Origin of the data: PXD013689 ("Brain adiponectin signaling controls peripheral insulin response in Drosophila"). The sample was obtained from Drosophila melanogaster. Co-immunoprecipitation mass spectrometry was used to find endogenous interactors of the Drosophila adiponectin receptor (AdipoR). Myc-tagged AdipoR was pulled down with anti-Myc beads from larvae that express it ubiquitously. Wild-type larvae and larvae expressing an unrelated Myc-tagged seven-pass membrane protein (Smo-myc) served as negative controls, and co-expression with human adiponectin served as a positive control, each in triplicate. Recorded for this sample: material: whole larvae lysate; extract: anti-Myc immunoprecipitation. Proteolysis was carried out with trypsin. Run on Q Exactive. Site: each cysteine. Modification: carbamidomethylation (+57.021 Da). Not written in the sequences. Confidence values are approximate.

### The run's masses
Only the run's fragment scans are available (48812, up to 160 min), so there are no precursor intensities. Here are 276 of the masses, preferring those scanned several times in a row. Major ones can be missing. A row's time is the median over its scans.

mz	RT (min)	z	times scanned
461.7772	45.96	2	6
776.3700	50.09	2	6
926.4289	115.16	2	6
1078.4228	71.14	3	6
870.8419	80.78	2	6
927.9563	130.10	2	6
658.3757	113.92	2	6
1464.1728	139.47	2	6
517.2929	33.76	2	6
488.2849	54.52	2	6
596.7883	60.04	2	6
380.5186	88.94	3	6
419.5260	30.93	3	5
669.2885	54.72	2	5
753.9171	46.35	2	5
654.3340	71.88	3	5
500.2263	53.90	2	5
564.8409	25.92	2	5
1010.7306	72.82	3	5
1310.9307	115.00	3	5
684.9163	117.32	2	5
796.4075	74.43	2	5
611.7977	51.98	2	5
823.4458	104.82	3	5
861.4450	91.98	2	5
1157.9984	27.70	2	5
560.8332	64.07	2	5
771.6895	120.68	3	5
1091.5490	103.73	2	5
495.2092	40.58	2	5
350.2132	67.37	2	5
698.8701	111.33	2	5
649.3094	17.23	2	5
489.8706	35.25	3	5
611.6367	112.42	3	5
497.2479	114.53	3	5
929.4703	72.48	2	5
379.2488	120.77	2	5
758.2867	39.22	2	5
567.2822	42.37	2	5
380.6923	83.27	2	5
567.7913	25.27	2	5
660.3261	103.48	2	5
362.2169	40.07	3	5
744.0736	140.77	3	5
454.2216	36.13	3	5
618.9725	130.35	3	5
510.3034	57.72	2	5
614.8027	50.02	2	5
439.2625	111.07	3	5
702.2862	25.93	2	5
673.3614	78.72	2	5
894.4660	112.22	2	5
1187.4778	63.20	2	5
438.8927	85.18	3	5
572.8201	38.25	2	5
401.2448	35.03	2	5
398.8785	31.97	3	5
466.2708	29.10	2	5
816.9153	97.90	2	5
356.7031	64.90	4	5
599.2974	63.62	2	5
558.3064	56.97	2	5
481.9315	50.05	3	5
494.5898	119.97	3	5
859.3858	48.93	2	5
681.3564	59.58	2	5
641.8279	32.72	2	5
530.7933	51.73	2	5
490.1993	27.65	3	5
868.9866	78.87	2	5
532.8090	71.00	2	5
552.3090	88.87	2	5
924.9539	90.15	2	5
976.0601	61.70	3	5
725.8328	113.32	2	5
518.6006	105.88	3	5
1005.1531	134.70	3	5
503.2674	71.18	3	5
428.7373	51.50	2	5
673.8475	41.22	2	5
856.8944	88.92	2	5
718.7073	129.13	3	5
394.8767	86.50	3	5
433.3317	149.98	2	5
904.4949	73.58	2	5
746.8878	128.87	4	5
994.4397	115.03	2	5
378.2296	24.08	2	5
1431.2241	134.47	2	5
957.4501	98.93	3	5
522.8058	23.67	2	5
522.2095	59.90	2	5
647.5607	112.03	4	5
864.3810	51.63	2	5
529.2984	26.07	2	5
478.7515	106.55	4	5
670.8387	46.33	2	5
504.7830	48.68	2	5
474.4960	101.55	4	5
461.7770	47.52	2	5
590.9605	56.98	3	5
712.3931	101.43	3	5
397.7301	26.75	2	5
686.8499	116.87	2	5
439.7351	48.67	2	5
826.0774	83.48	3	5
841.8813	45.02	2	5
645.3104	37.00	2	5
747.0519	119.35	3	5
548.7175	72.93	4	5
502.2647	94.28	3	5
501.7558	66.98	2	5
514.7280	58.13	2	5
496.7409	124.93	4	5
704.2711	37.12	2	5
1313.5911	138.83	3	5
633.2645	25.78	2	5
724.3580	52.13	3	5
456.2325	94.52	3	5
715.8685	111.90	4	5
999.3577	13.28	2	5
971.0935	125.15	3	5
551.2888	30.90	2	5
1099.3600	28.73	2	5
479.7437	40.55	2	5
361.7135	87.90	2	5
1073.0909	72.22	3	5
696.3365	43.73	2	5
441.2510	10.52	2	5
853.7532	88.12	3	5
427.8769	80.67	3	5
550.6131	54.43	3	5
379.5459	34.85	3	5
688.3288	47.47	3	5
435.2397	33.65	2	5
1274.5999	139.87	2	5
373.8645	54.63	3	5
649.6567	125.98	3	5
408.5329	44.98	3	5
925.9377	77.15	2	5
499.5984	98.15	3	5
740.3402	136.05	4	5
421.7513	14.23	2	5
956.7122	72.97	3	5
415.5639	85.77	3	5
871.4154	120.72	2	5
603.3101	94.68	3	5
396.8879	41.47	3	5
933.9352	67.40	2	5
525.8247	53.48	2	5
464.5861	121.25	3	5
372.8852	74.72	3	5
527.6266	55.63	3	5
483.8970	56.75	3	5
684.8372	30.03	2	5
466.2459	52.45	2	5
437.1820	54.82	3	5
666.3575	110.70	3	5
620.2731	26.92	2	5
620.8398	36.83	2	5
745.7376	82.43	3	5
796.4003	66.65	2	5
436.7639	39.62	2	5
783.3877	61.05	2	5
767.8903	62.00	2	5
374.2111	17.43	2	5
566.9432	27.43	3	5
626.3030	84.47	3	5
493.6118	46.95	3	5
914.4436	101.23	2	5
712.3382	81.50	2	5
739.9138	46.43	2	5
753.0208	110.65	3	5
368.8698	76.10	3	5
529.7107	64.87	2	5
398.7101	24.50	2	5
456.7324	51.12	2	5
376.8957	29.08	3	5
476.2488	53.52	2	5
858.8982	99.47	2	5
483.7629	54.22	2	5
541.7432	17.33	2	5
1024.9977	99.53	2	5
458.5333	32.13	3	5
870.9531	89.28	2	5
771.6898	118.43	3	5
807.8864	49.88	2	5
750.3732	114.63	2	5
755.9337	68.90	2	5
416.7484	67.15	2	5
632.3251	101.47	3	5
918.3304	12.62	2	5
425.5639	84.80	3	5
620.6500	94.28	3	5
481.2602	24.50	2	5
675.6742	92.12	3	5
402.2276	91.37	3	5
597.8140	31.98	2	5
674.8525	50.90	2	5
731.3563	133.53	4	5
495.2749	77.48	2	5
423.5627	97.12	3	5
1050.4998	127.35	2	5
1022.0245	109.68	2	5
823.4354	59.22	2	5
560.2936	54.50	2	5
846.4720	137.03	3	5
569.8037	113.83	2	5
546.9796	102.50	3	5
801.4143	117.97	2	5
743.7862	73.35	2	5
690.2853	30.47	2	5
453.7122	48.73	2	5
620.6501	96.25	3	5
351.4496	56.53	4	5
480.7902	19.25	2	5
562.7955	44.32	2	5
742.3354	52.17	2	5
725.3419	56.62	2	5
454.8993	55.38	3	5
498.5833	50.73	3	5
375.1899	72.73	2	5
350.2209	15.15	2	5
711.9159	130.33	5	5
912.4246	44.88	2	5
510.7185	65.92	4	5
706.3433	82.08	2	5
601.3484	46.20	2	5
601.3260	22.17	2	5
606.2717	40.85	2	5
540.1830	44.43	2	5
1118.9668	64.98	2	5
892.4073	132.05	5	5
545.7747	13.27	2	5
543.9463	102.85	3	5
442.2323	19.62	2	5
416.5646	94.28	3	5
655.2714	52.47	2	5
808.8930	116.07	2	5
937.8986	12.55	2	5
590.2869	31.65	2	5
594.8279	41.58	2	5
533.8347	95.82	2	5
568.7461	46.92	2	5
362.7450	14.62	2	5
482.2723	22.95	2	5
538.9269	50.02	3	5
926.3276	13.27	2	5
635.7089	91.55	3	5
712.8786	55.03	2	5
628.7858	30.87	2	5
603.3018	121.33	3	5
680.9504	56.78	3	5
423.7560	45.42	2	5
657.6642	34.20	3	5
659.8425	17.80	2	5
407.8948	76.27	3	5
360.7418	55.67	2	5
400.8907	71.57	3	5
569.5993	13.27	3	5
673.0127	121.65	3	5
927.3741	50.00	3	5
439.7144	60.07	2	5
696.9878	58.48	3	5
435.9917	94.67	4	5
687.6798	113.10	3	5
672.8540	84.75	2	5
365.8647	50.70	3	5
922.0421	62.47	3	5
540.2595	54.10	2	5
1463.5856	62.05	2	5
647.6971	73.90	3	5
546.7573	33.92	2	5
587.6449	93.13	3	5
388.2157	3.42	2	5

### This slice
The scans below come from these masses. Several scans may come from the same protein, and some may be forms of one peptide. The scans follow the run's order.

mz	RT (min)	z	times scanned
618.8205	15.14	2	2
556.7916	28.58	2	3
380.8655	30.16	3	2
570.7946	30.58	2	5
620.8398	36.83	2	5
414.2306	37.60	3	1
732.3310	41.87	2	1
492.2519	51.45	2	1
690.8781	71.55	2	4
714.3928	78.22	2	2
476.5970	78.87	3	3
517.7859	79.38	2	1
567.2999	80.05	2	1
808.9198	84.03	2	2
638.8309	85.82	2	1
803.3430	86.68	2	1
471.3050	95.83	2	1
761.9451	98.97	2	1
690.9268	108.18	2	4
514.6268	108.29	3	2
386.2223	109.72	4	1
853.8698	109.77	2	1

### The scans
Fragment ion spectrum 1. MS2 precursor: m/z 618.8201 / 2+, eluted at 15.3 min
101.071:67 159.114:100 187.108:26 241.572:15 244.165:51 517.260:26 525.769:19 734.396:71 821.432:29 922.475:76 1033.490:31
Putative IDs:
- SVQTSPQHQPK (high, 99%)
Source protein: Muscle-specific protein 300 kDa, isoform G (Msp300, M9MRJ4)
Explained peaks:
101.071: Q immonium
159.114: a2
187.108: b2
244.165: y2
517.260: y9-NH3++
525.769: y9++
734.396: y6
821.432: y7
922.475: y8

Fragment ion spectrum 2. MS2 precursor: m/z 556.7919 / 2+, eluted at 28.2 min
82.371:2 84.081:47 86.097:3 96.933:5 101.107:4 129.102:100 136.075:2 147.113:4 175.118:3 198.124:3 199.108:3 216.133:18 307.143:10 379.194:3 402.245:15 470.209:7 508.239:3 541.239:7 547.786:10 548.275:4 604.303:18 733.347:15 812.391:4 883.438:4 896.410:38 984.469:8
Putative IDs:
- KTATAVAYCK (high, 99%)
Source protein: Small ribosomal subunit protein uS9 (RpS16, Q9W237)
Explained peaks:
84.081: K-NH3 immonium
101.107: a1
129.102: y1-H2O
136.075: Y immonium
147.113: y1
307.143: y2
470.209: y3
541.239: y4
547.786: prec-H2O++
548.275: prec-NH3++
812.391: y7
883.438: y8
984.469: y9
Further peaks fit a co-eluting peptide: SKYESDGVAR (2+), giving y1 175.118, b2 216.133, b3 379.194, y4 402.245, b4 508.239, y6 604.303, y7 733.347, y8 896.410

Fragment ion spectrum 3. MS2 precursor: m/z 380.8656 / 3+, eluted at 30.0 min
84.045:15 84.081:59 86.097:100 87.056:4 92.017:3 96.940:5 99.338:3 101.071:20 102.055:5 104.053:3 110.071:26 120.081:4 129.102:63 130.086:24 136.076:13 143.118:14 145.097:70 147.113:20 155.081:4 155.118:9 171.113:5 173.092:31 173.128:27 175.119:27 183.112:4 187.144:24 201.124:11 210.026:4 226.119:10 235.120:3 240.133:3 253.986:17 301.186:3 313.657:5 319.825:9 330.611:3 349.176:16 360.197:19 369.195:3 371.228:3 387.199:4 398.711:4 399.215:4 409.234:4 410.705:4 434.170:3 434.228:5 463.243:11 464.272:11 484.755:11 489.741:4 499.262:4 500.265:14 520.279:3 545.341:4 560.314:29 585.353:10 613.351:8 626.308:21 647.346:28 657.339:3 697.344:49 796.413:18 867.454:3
Putative IDs:
- TATAVAYCKR (high, 99%)
Source protein: Small ribosomal subunit protein uS9 (RpS16, Q9W237)
Explained peaks:
84.081: K-NH3 immonium
136.076: Y immonium
145.097: a2
155.081: b2-H2O
173.092: b2
175.119: y1
313.657: y4++
349.176: y5++
398.711: y6++
434.228: y7++
463.243: y3
484.755: y8++
626.308: y4
697.344: y5
796.413: y6
867.454: y7

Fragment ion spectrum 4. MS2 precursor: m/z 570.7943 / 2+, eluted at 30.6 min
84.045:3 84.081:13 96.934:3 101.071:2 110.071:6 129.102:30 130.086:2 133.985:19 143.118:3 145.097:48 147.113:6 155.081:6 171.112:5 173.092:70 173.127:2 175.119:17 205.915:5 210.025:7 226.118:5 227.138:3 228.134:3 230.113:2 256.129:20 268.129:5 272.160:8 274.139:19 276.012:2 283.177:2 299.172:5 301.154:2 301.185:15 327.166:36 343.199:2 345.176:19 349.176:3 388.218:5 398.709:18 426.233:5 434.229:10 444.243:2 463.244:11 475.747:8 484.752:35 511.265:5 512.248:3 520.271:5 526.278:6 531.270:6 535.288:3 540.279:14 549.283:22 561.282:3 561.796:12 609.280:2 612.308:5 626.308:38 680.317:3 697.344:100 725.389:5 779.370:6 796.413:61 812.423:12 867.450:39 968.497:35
The same neutral mass as scan 3, in a different charge state. The peaks in common include that scan's y4, y5, y5++, y6, y6++, y7, y7++ and y8++.
Putative IDs:
- TATAVAYCKR (high, 99%)
Source protein: Small ribosomal subunit protein uS9 (RpS16, Q9W237)
Explained peaks:
84.081: K-NH3 immonium
143.118: AV-CO internal
145.097: a2
155.081: b2-H2O
171.112: AV internal
173.092: b2
175.119: y1
256.129: b3-H2O
272.160: TAV internal
274.139: b3
327.166: b4-H2O
343.199: ATAV internal
345.176: b4
349.176: y5++
398.709: y6++
426.233: b5-H2O
434.229: y7++
444.243: b5
463.244: y3
475.747: y8-H2O++
484.752: y8++
511.265: y9-H2O++
520.271: y9++
609.280: y4-NH3
626.308: y4
680.317: y5-NH3
697.344: y5
796.413: y6
867.450: y7
968.497: y8

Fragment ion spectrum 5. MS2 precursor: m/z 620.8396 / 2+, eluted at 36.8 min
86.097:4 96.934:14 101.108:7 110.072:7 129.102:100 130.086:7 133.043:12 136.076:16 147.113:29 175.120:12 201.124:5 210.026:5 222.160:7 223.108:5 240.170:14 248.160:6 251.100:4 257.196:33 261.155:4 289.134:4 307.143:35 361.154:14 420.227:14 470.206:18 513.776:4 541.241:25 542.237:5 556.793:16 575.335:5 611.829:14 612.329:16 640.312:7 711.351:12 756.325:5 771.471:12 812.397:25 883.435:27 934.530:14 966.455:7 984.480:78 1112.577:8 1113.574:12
Against scan 2, this peptide measures about 128.10 Da heavier. The peaks in common include scan 2's y1, y2, y3, y4, y7, y8 and y9.
Putative IDs:
- KKTATAVAYCK (high, 99%)
Source protein: Small ribosomal subunit protein uS9 (RpS16, Q9W237)
Explained peaks:
101.108: a1
129.102: y1-H2O
130.086: y1-NH3
133.043: C(cam) immonium
136.076: Y immonium
147.113: y1
240.170: b2-NH3
257.196: b2
289.134: y2-H2O
307.143: y2
470.206: y3
541.241: y4
556.793: y10++
611.829: prec-H2O++
612.329: prec-NH3++
640.312: y5
711.351: y6
771.471: b8
812.397: y7
883.435: y8
934.530: b9
984.480: y9
1112.577: y10

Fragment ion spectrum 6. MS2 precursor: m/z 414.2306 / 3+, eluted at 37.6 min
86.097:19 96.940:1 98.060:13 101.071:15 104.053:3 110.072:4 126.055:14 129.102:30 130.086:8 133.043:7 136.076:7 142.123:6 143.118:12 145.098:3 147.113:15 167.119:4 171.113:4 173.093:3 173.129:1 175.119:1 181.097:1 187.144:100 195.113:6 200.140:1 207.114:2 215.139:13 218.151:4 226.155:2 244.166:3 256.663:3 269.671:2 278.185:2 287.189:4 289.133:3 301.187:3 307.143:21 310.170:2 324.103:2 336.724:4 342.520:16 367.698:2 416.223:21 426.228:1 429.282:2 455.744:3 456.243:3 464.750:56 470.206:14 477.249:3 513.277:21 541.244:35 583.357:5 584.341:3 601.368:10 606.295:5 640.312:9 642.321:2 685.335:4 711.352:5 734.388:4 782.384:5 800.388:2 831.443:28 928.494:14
The same neutral mass as scan 5, in a different charge state. The peaks in common include that scan's y1, y2, y3, y4, y5 and y6.
Putative IDs:
- KKTATAVAYCK (high, 99%)
Source protein: Small ribosomal subunit protein uS9 (RpS16, Q9W237)
Explained peaks:
129.102: b2++
130.086: y1-NH3
133.043: C(cam) immonium
136.076: Y immonium
147.113: y1
171.113: b3-NH3++
256.663: b5-H2O++
289.133: y2-H2O
301.187: b6++
307.143: y2
429.282: b4
470.206: y3
541.244: y4
583.357: b6-H2O
584.341: b6-NH3
601.368: b6
640.312: y5
711.352: y6

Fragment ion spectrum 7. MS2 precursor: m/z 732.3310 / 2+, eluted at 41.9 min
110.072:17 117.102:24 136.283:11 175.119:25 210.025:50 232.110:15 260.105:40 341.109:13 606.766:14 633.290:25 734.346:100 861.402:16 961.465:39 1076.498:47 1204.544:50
Putative IDs:
- VCQDNLTTQNDR (high, 99%)
Source protein: Muscle-specific protein 300 kDa, isoform G (Msp300, M9MRJ4)
Explained peaks:
175.119: y1
232.110: a2
260.105: b2
633.290: y5
734.346: y6
961.465: y8
1076.498: y9
1204.544: y10

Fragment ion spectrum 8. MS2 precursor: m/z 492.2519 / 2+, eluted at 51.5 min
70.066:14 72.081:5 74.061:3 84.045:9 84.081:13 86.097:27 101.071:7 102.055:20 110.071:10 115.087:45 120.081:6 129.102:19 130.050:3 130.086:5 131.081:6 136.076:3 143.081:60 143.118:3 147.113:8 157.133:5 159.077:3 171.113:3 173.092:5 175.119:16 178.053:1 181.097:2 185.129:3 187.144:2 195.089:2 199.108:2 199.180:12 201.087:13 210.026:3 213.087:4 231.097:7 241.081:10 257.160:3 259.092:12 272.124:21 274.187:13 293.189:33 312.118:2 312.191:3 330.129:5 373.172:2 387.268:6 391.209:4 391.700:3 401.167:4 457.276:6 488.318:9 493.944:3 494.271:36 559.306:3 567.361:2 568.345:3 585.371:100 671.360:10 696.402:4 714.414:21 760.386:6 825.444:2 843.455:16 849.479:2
Putative IDs: no reliable match

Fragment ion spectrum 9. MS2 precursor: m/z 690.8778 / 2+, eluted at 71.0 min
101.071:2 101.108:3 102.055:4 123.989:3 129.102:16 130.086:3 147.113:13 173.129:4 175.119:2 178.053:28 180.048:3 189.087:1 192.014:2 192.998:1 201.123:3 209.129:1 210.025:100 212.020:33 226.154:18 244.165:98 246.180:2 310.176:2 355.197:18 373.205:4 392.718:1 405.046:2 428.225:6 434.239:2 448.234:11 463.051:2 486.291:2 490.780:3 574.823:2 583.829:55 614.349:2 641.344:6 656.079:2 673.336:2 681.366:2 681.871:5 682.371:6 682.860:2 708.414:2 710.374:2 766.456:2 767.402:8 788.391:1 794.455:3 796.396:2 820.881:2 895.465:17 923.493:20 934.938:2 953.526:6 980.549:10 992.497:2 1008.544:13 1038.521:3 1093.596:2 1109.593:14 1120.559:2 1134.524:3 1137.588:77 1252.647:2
Putative IDs:
- VN(deam)GRPLEQIEPK (high, 99%)
Source protein: Small ribosomal subunit protein uS9 (RpS16, Q9W237)
Explained peaks:
101.071: Q immonium
101.108: K immonium
102.055: E immonium
129.102: y1-H2O
130.086: y1-NH3
147.113: y1
226.154: y2-H2O
244.165: y2
355.197: y3-H2O
373.205: y3
428.225: b4
448.234: b8++
486.291: y4
574.823: y10-H2O++
583.829: y10++
614.349: y5
641.344: y11++
681.871: prec-H2O++
682.371: prec-H2O++ iso1
710.374: PLEQIE internal
767.402: b7
895.465: b8
953.526: y8
980.549: a9
1008.544: b9
1109.593: a10
1120.559: b10-NH3
1137.588: b10

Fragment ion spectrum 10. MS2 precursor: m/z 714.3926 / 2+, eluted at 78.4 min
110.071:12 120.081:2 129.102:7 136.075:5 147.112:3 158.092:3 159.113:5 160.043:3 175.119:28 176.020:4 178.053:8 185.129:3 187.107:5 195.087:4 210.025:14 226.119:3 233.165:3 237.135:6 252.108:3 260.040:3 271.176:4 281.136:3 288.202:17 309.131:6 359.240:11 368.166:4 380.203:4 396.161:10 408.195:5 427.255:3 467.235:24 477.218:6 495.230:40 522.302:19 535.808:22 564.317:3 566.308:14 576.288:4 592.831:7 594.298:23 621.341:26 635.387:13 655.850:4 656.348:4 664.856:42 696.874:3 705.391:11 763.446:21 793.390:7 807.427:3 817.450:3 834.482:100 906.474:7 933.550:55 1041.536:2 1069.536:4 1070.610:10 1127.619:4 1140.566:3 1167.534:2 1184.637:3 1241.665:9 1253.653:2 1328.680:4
Putative IDs:
- VSGGGHVAQIYAIR (high, 99%)
Source protein: Small ribosomal subunit protein uS9 (RpS16, Q9W237)
Explained peaks:
110.071: H immonium
136.075: Y immonium
158.092: y1-NH3
159.113: a2
175.119: y1
185.129: AI internal
187.107: b2
195.087: GH internal
226.119: b3-H2O
237.135: HV internal
252.108: GGH internal
271.176: y2-NH3
288.202: y2
309.131: GGGH internal
359.240: y3
467.235: a6
477.218: b6-H2O
495.230: b6
522.302: y4
535.808: y9++
564.317: y10++
576.288: b7-H2O
592.831: y11++
594.298: b7
621.341: y12++
635.387: y5
655.850: y13-H2O++
656.348: y13-NH3++
664.856: y13++
705.391: prec-H2O++
763.446: y6
793.390: b9
817.450: y7-NH3
834.482: y7
906.474: b10
933.550: y8
1069.536: b11
1070.610: y9
1127.619: y10
1140.566: b12
1241.665: y12
1253.653: b13

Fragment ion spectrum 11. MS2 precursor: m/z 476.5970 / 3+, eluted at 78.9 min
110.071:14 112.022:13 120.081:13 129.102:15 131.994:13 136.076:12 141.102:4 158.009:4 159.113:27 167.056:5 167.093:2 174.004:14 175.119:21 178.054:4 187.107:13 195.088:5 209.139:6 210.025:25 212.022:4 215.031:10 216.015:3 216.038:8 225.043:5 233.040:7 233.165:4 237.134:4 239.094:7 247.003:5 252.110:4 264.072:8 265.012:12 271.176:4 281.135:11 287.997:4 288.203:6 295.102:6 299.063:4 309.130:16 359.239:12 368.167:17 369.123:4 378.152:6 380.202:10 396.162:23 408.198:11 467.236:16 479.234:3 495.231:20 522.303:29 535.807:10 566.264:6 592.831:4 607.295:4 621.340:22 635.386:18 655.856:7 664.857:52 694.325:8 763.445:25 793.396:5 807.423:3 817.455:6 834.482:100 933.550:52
Same neutral mass as scan 10, at another charge and at about the same time. The peaks in common include scan 10's y5, y6, y7, y8, y9++, y11++, y12++ and y13++.
Putative IDs:
- VSGGGHVAQIYAIR (high, 99%)
Source protein: Small ribosomal subunit protein uS9 (RpS16, Q9W237)
Explained peaks:
110.071: H immonium
136.076: Y immonium
159.113: a2
167.093: GH-CO internal
175.119: y1
187.107: b2
195.088: GH internal
209.139: HV-CO internal
237.134: HV internal
252.110: GGH internal
271.176: y2-NH3
288.203: y2
309.130: GGGH internal
359.239: y3
467.236: a6
495.231: b6
522.303: y4
535.807: y9++
592.831: y11++
621.340: y12++
635.386: y5
655.856: y13-H2O++
664.857: y13++
763.445: y6
793.396: b9
817.455: y7-NH3
834.482: y7
933.550: y8

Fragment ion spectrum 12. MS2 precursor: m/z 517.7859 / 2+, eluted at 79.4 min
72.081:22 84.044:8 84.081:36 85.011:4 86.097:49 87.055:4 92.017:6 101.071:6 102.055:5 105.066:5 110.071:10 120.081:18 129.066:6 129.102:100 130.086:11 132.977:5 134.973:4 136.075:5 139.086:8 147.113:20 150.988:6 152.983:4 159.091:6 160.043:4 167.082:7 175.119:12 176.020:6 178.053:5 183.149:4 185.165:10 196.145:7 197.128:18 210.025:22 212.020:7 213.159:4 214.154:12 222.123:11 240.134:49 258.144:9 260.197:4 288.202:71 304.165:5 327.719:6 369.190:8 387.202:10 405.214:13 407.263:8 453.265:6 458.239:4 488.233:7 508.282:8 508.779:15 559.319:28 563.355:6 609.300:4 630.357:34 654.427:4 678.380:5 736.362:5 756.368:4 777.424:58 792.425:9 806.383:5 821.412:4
Putative IDs:
- EKFAGVDIR (high, 99%)
Source protein: Small ribosomal subunit protein uS9 (RpS16, Q9W237)
Explained peaks:
72.081: V immonium
84.044: E-H2O immonium
84.081: K-NH3 immonium
86.097: L/I immonium
101.071: AG-CO internal
102.055: a1
120.081: F immonium
129.066: AG internal
175.119: y1
240.134: b2-H2O
258.144: b2
288.202: y2
387.202: b3-H2O
405.214: b3
453.265: y8++
458.239: b4-H2O
508.779: prec-H2O++
559.319: y5
630.357: y6
777.424: y7

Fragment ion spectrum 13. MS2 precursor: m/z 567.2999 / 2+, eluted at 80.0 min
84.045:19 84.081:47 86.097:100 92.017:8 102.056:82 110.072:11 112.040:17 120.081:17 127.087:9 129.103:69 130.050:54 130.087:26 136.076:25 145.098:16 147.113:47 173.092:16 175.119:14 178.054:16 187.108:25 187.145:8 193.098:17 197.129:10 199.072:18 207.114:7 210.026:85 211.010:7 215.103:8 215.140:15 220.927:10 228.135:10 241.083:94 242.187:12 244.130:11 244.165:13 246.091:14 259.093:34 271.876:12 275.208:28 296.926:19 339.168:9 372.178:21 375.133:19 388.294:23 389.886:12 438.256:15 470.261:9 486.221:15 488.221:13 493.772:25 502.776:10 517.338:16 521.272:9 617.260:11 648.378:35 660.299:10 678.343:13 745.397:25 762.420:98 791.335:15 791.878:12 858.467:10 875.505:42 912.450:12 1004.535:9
Putative IDs:
- (ac)-SELNMELKK (high, 99%)
Source protein: Probable arginine--tRNA ligase, cytoplasmic (ArgRS, Q9VXN4)
Explained peaks:
84.045: E-H2O immonium
84.081: K-NH3 immonium
86.097: L/I immonium
102.056: a1
129.103: y1-H2O
130.050: b1
130.087: y1-NH3
147.113: y1
228.135: LN internal
241.083: b2-H2O
242.187: LK internal
246.091: NM internal
259.093: b2
275.208: y2
372.178: b3
375.133: NME internal
388.294: y3
438.256: y7++
486.221: b4
488.221: ELNM internal
493.772: y8-H2O++
502.776: y8++
517.338: y4
617.260: b5
648.378: y5
745.397: y6-NH3
762.420: y6
875.505: y7

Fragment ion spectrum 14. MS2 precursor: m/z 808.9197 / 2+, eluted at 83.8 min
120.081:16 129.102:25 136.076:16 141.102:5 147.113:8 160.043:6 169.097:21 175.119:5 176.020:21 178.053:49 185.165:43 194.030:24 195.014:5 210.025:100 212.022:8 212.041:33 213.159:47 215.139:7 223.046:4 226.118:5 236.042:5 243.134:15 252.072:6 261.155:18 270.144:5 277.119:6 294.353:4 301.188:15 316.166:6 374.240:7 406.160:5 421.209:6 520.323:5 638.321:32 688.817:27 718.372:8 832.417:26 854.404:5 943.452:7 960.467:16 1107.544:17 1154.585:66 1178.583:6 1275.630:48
Putative IDs:
- VLEPAFQNSQEINK (high, 99%)
Source protein: Muscle-specific protein 300 kDa, isoform G (Msp300, M9MRJ4)
Explained peaks:
120.081: F immonium
129.102: y1-H2O
147.113: y1
185.165: a2
213.159: b2
261.155: y2
316.166: PAF internal
374.240: y3
638.321: y11++
718.372: y6
832.417: y7
943.452: y8-NH3
960.467: y8
1107.544: y9
1178.583: y10
1275.630: y11

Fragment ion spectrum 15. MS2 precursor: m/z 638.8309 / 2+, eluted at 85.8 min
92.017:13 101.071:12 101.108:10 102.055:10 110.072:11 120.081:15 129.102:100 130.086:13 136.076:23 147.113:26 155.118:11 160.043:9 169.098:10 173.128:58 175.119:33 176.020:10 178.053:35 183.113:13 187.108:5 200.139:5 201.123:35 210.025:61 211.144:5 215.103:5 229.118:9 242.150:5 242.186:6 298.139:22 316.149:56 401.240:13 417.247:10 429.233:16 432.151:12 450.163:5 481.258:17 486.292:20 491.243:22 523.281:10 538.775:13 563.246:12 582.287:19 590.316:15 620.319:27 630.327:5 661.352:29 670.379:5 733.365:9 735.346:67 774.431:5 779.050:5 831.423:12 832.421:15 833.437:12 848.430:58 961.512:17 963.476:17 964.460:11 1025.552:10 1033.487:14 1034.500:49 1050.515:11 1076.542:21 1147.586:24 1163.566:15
Putative IDs:
- LSDLLDEGMKR (high, 99%)
Source protein: Probable arginine--tRNA ligase, cytoplasmic (ArgRS, Q9VXN4)
Explained peaks:
101.108: K immonium
102.055: E immonium
173.128: a2
175.119: y1
183.113: b2-H2O
201.123: b2
298.139: b3-H2O
316.149: b3
401.240: a4
429.233: b4
481.258: y8++
538.775: y9++
582.287: y10++
620.319: y5
630.327: prec-NH3++
735.346: y6
848.430: y7
961.512: y8
1076.542: y9
1163.566: y10

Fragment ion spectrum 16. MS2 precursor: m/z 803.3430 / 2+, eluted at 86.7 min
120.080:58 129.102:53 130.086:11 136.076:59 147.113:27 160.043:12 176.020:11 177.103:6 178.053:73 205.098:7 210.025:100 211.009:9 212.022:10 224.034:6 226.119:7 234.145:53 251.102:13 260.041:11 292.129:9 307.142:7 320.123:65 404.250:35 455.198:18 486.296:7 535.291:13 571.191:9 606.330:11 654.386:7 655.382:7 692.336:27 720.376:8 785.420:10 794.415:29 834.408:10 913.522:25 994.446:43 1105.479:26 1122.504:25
Putative IDs:
- FGDYQCNNAMGLSK isolated at M+1 (high, 99%)
Source protein: Probable arginine--tRNA ligase, cytoplasmic (ArgRS, Q9VXN4)
Explained peaks:
120.080: F immonium
129.102: y1-H2O
130.086: y1-NH3
136.076: Y immonium
147.113: y1
177.103: a2
205.098: b2
234.145: y2
292.129: a3
320.123: b3
404.250: y4
535.291: y5
606.330: y6
720.376: y7
834.408: y8
994.446: y9
1105.479: y10-NH3
1122.504: y10

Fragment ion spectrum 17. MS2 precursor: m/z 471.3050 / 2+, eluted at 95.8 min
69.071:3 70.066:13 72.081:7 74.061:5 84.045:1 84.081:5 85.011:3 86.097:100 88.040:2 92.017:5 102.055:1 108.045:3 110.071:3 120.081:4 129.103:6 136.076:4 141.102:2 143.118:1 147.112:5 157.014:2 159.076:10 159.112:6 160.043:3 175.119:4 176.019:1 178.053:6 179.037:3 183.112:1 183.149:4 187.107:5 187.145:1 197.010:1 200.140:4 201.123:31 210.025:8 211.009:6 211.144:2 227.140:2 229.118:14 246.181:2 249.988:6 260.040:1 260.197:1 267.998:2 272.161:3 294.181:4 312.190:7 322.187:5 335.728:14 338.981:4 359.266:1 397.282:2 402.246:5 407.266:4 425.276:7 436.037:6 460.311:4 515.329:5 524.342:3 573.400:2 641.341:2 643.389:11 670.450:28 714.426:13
Putative IDs:
- TGIPLTIVK (high, 99%)
Source protein: Probable arginine--tRNA ligase, cytoplasmic (ArgRS, Q9VXN4)
Explained peaks:
70.066: P immonium
72.081: V immonium
74.061: a1
84.081: K-NH3 immonium
86.097: L/I immonium
129.103: y1-H2O
147.112: y1
159.076: b2
183.149: IP-CO internal
211.144: IP internal
246.181: y2
272.161: b3
294.181: PLT-H2O internal
312.190: PLT internal
335.728: y6++
359.266: y3
425.276: IPLT internal
460.311: y4
524.342: PLTIV internal
573.400: y5
670.450: y6
Further peaks fit a co-eluting peptide: DLAGALINR (2+), giving y1 175.119, b2 229.118, y3 402.246, y4 515.329, y6 643.389, y7 714.426

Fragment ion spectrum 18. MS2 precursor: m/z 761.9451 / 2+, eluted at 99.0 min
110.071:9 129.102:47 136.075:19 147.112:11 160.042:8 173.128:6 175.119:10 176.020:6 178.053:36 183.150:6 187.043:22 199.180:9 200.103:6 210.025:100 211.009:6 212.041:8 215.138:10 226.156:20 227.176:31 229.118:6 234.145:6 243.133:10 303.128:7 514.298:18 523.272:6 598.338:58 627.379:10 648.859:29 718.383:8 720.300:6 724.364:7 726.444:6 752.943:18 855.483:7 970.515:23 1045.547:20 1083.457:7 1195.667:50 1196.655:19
Putative IDs:
- LLTPKDEVLPIER (high, 99%)
Source protein: Muscle-specific protein 300 kDa, isoform G (Msp300, M9MRJ4)
Explained peaks:
175.119: y1
199.180: a2
227.176: b2
514.298: y4
598.338: y10++
627.379: y5
648.859: y11++
726.444: y6
752.943: prec-H2O++
855.483: y7
970.515: y8
1195.667: y10

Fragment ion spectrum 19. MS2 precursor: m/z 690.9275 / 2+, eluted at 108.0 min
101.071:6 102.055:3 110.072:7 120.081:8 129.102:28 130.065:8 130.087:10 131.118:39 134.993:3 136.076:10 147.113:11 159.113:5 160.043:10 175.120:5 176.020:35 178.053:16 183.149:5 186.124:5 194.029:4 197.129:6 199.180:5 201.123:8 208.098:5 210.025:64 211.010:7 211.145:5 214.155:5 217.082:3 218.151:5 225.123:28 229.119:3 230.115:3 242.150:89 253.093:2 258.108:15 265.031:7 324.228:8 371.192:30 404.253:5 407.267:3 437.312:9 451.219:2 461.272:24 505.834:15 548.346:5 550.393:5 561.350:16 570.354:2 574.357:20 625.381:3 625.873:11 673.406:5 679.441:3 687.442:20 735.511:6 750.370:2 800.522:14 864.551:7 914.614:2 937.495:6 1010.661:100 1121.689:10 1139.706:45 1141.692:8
Putative IDs:
- LQEPLLLLGKEK (high, 99%)
Source protein: Small ribosomal subunit protein uS9 (RpS16, Q9W237)
Explained peaks:
101.071: Q immonium
102.055: E immonium
129.102: y1-H2O
130.087: y1-NH3
147.113: y1
183.149: PL-CO internal
186.124: GK internal
211.145: PL internal
214.155: a2
225.123: b2-NH3
230.115: QE-CO internal
242.150: b2
258.108: QE internal
324.228: PLL internal
371.192: b3
404.253: y3
437.312: PLLL internal
451.219: b4-NH3
461.272: y4
505.834: y9++
550.393: PLLLL internal
561.350: y10-H2O++
570.354: y10++
574.357: y5
625.381: y11-H2O++
625.873: y11-NH3++
687.442: y6
800.522: y7
1010.661: y9
1121.689: y10-H2O
1139.706: y10

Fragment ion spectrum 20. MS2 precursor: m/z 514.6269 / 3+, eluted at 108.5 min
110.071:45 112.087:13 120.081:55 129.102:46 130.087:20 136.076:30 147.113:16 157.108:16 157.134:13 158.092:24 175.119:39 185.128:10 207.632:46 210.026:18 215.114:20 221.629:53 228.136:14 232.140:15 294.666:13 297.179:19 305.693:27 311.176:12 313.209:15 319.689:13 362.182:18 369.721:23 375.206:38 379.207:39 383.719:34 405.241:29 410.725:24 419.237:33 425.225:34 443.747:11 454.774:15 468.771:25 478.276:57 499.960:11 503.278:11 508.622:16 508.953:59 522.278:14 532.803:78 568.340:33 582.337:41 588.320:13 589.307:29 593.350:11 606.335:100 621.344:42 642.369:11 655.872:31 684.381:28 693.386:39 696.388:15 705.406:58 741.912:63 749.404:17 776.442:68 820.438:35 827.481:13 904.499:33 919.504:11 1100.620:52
Putative IDs:
- RREPVQAVQVFGR (high, 99%)
Source protein: Small ribosomal subunit protein uS9 (RpS16, Q9W237)
Explained peaks:
112.087: R-NH3 immonium
120.081: F immonium
157.108: b2++
158.092: y1-NH3
175.119: y1
215.114: y2-NH3
221.629: b3++
228.136: VQ internal
232.140: y2
311.176: b5-NH3++
313.209: b2
319.689: b5++
362.182: y3-NH3
375.206: b6-NH3++
379.207: y3
383.719: b6++
410.725: b7-NH3++
419.237: b7++
425.225: b3-NH3
468.771: b8++
478.276: y4
508.622: prec-H2O+++
508.953: prec-NH3+++
522.278: b4-NH3
532.803: b9++
582.337: b10++
589.307: y5-NH3
606.335: y5
621.344: b5-NH3
655.872: b11++
684.381: b12++
693.386: y12++
705.406: y6
749.404: b6-NH3
776.442: y7
820.438: b7-NH3
904.499: y8
919.504: b8-NH3
1100.620: y10

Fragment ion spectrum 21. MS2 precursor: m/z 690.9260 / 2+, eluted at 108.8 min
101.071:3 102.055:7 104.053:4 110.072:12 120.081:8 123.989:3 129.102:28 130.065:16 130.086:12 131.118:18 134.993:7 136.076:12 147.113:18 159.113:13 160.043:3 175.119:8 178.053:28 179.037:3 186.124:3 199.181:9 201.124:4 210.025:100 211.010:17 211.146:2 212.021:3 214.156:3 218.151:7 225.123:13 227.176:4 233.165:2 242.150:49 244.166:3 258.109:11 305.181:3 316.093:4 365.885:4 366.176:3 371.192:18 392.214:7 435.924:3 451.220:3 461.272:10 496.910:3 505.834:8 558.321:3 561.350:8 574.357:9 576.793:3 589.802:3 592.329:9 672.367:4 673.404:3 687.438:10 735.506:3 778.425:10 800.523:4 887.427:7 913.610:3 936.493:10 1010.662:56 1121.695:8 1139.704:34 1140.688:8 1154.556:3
Same precursor as scan 19. The peaks in common include scan 19's y1, y4, y5, y6, y7, y9, y9++ and y10.
Putative IDs:
- LQEPLLLLGKEK (high, 99%)
Source protein: Small ribosomal subunit protein uS9 (RpS16, Q9W237)
Explained peaks:
101.071: Q immonium
102.055: E immonium
129.102: y1-H2O
130.086: y1-NH3
147.113: y1
214.156: a2
225.123: b2-NH3
242.150: b2
371.192: b3
451.220: b4-NH3
461.272: y4
505.834: y9++
561.350: y10-H2O++
574.357: y5
687.438: y6
800.523: y7
913.610: y8
1010.662: y9
1121.695: y10-H2O
1139.704: y10

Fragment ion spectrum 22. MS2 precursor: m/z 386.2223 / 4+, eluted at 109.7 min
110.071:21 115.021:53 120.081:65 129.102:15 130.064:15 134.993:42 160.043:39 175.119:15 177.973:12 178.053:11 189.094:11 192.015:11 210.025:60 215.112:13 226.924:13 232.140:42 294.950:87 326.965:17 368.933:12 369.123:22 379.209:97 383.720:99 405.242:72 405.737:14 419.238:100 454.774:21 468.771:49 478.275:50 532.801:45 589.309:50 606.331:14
Same neutral mass as scan 20, in a different charge state. Recurring here: that scan's b7++, b8++, b9++, y1, y2, y3, y4 and y5.
Putative IDs:
- RREPVQAVQVFGR (high, 99%)
Source protein: Small ribosomal subunit protein uS9 (RpS16, Q9W237)
Explained peaks:
120.081: F immonium
175.119: y1
215.112: y2-NH3
232.140: y2
379.209: y3
383.720: b6++
419.238: b7++
468.771: b8++
478.275: y4
532.801: b9++
589.309: y5-NH3
606.331: y5

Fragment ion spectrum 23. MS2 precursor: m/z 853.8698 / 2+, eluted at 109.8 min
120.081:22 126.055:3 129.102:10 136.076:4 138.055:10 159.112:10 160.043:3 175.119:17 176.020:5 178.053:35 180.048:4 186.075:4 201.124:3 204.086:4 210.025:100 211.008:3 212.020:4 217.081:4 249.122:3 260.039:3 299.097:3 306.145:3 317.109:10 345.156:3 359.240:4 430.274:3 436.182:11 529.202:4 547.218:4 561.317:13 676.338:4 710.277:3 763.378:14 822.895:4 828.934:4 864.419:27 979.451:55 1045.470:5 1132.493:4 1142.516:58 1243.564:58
Putative IDs:
- SDGGFTYDTSDMAAIR (high, 99%)
Source protein: Probable arginine--tRNA ligase, cytoplasmic (ArgRS, Q9VXN4)
Explained peaks:
120.081: F immonium
136.076: Y immonium
175.119: y1
217.081: DT internal
249.122: FT internal
299.097: b4-H2O
306.145: GFT internal
317.109: b4
359.240: y3
430.274: y4
547.218: b6-H2O
561.317: y5
676.338: y6
710.277: b7-H2O
763.378: y7
864.419: y8
979.451: y9
1142.516: y10
1243.564: y11

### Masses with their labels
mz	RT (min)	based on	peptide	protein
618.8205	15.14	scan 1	SVQTSPQHQPK	Msp300
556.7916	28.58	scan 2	KTATAVAYCK	RpS16
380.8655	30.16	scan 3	TATAVAYCKR	RpS16
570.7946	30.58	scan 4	TATAVAYCKR	RpS16
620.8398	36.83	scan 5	KKTATAVAYCK	RpS16
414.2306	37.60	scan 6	KKTATAVAYCK	RpS16
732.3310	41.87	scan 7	VCQDNLTTQNDR	Msp300
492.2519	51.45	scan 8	not assigned	-
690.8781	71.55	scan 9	VN(deam)GRPLEQIEPK	RpS16
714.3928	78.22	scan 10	VSGGGHVAQIYAIR	RpS16
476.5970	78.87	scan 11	VSGGGHVAQIYAIR	RpS16
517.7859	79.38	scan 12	EKFAGVDIR	RpS16
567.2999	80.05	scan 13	(ac)-SELNMELKK	ArgRS
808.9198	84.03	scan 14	VLEPAFQNSQEINK	Msp300
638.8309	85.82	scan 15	LSDLLDEGMKR	ArgRS
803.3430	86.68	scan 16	FGDYQCNNAMGLSK isolated at M+1	ArgRS
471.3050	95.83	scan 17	TGIPLTIVK	ArgRS
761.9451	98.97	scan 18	LLTPKDEVLPIER	Msp300
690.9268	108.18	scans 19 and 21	LQEPLLLLGKEK	RpS16
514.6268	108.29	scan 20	RREPVQAVQVFGR	RpS16
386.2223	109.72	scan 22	RREPVQAVQVFGR	RpS16
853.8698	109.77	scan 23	SDGGFTYDTSDMAAIR	ArgRS

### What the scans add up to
- Scans 1, 7, 14 and 18: 4 peptides of Muscle-specific protein 300 kDa, isoform G (Msp300, M9MRJ4). These scans cover residues 5126-5138, 5198-5211, 10724-10734 and 12109-12120 of its 13540 residues.
- Scans 2, 3, 4, 5, 6, 9, 10, 11, 12, 19, 20, 21 and 22: 8 peptides of Small ribosomal subunit protein uS9 (RpS16, Q9W237). These scans cover residues 5-29, 36-47, 53-71 and 74-87 of its 148 residues.
- Scans 13, 15, 16, 17 and 23: 5 peptides of Probable arginine--tRNA ligase, cytoplasmic (ArgRS, Q9VXN4). These scans cover residues 2-10, 115-128, 375-399 and 468-478 of its 665 residues.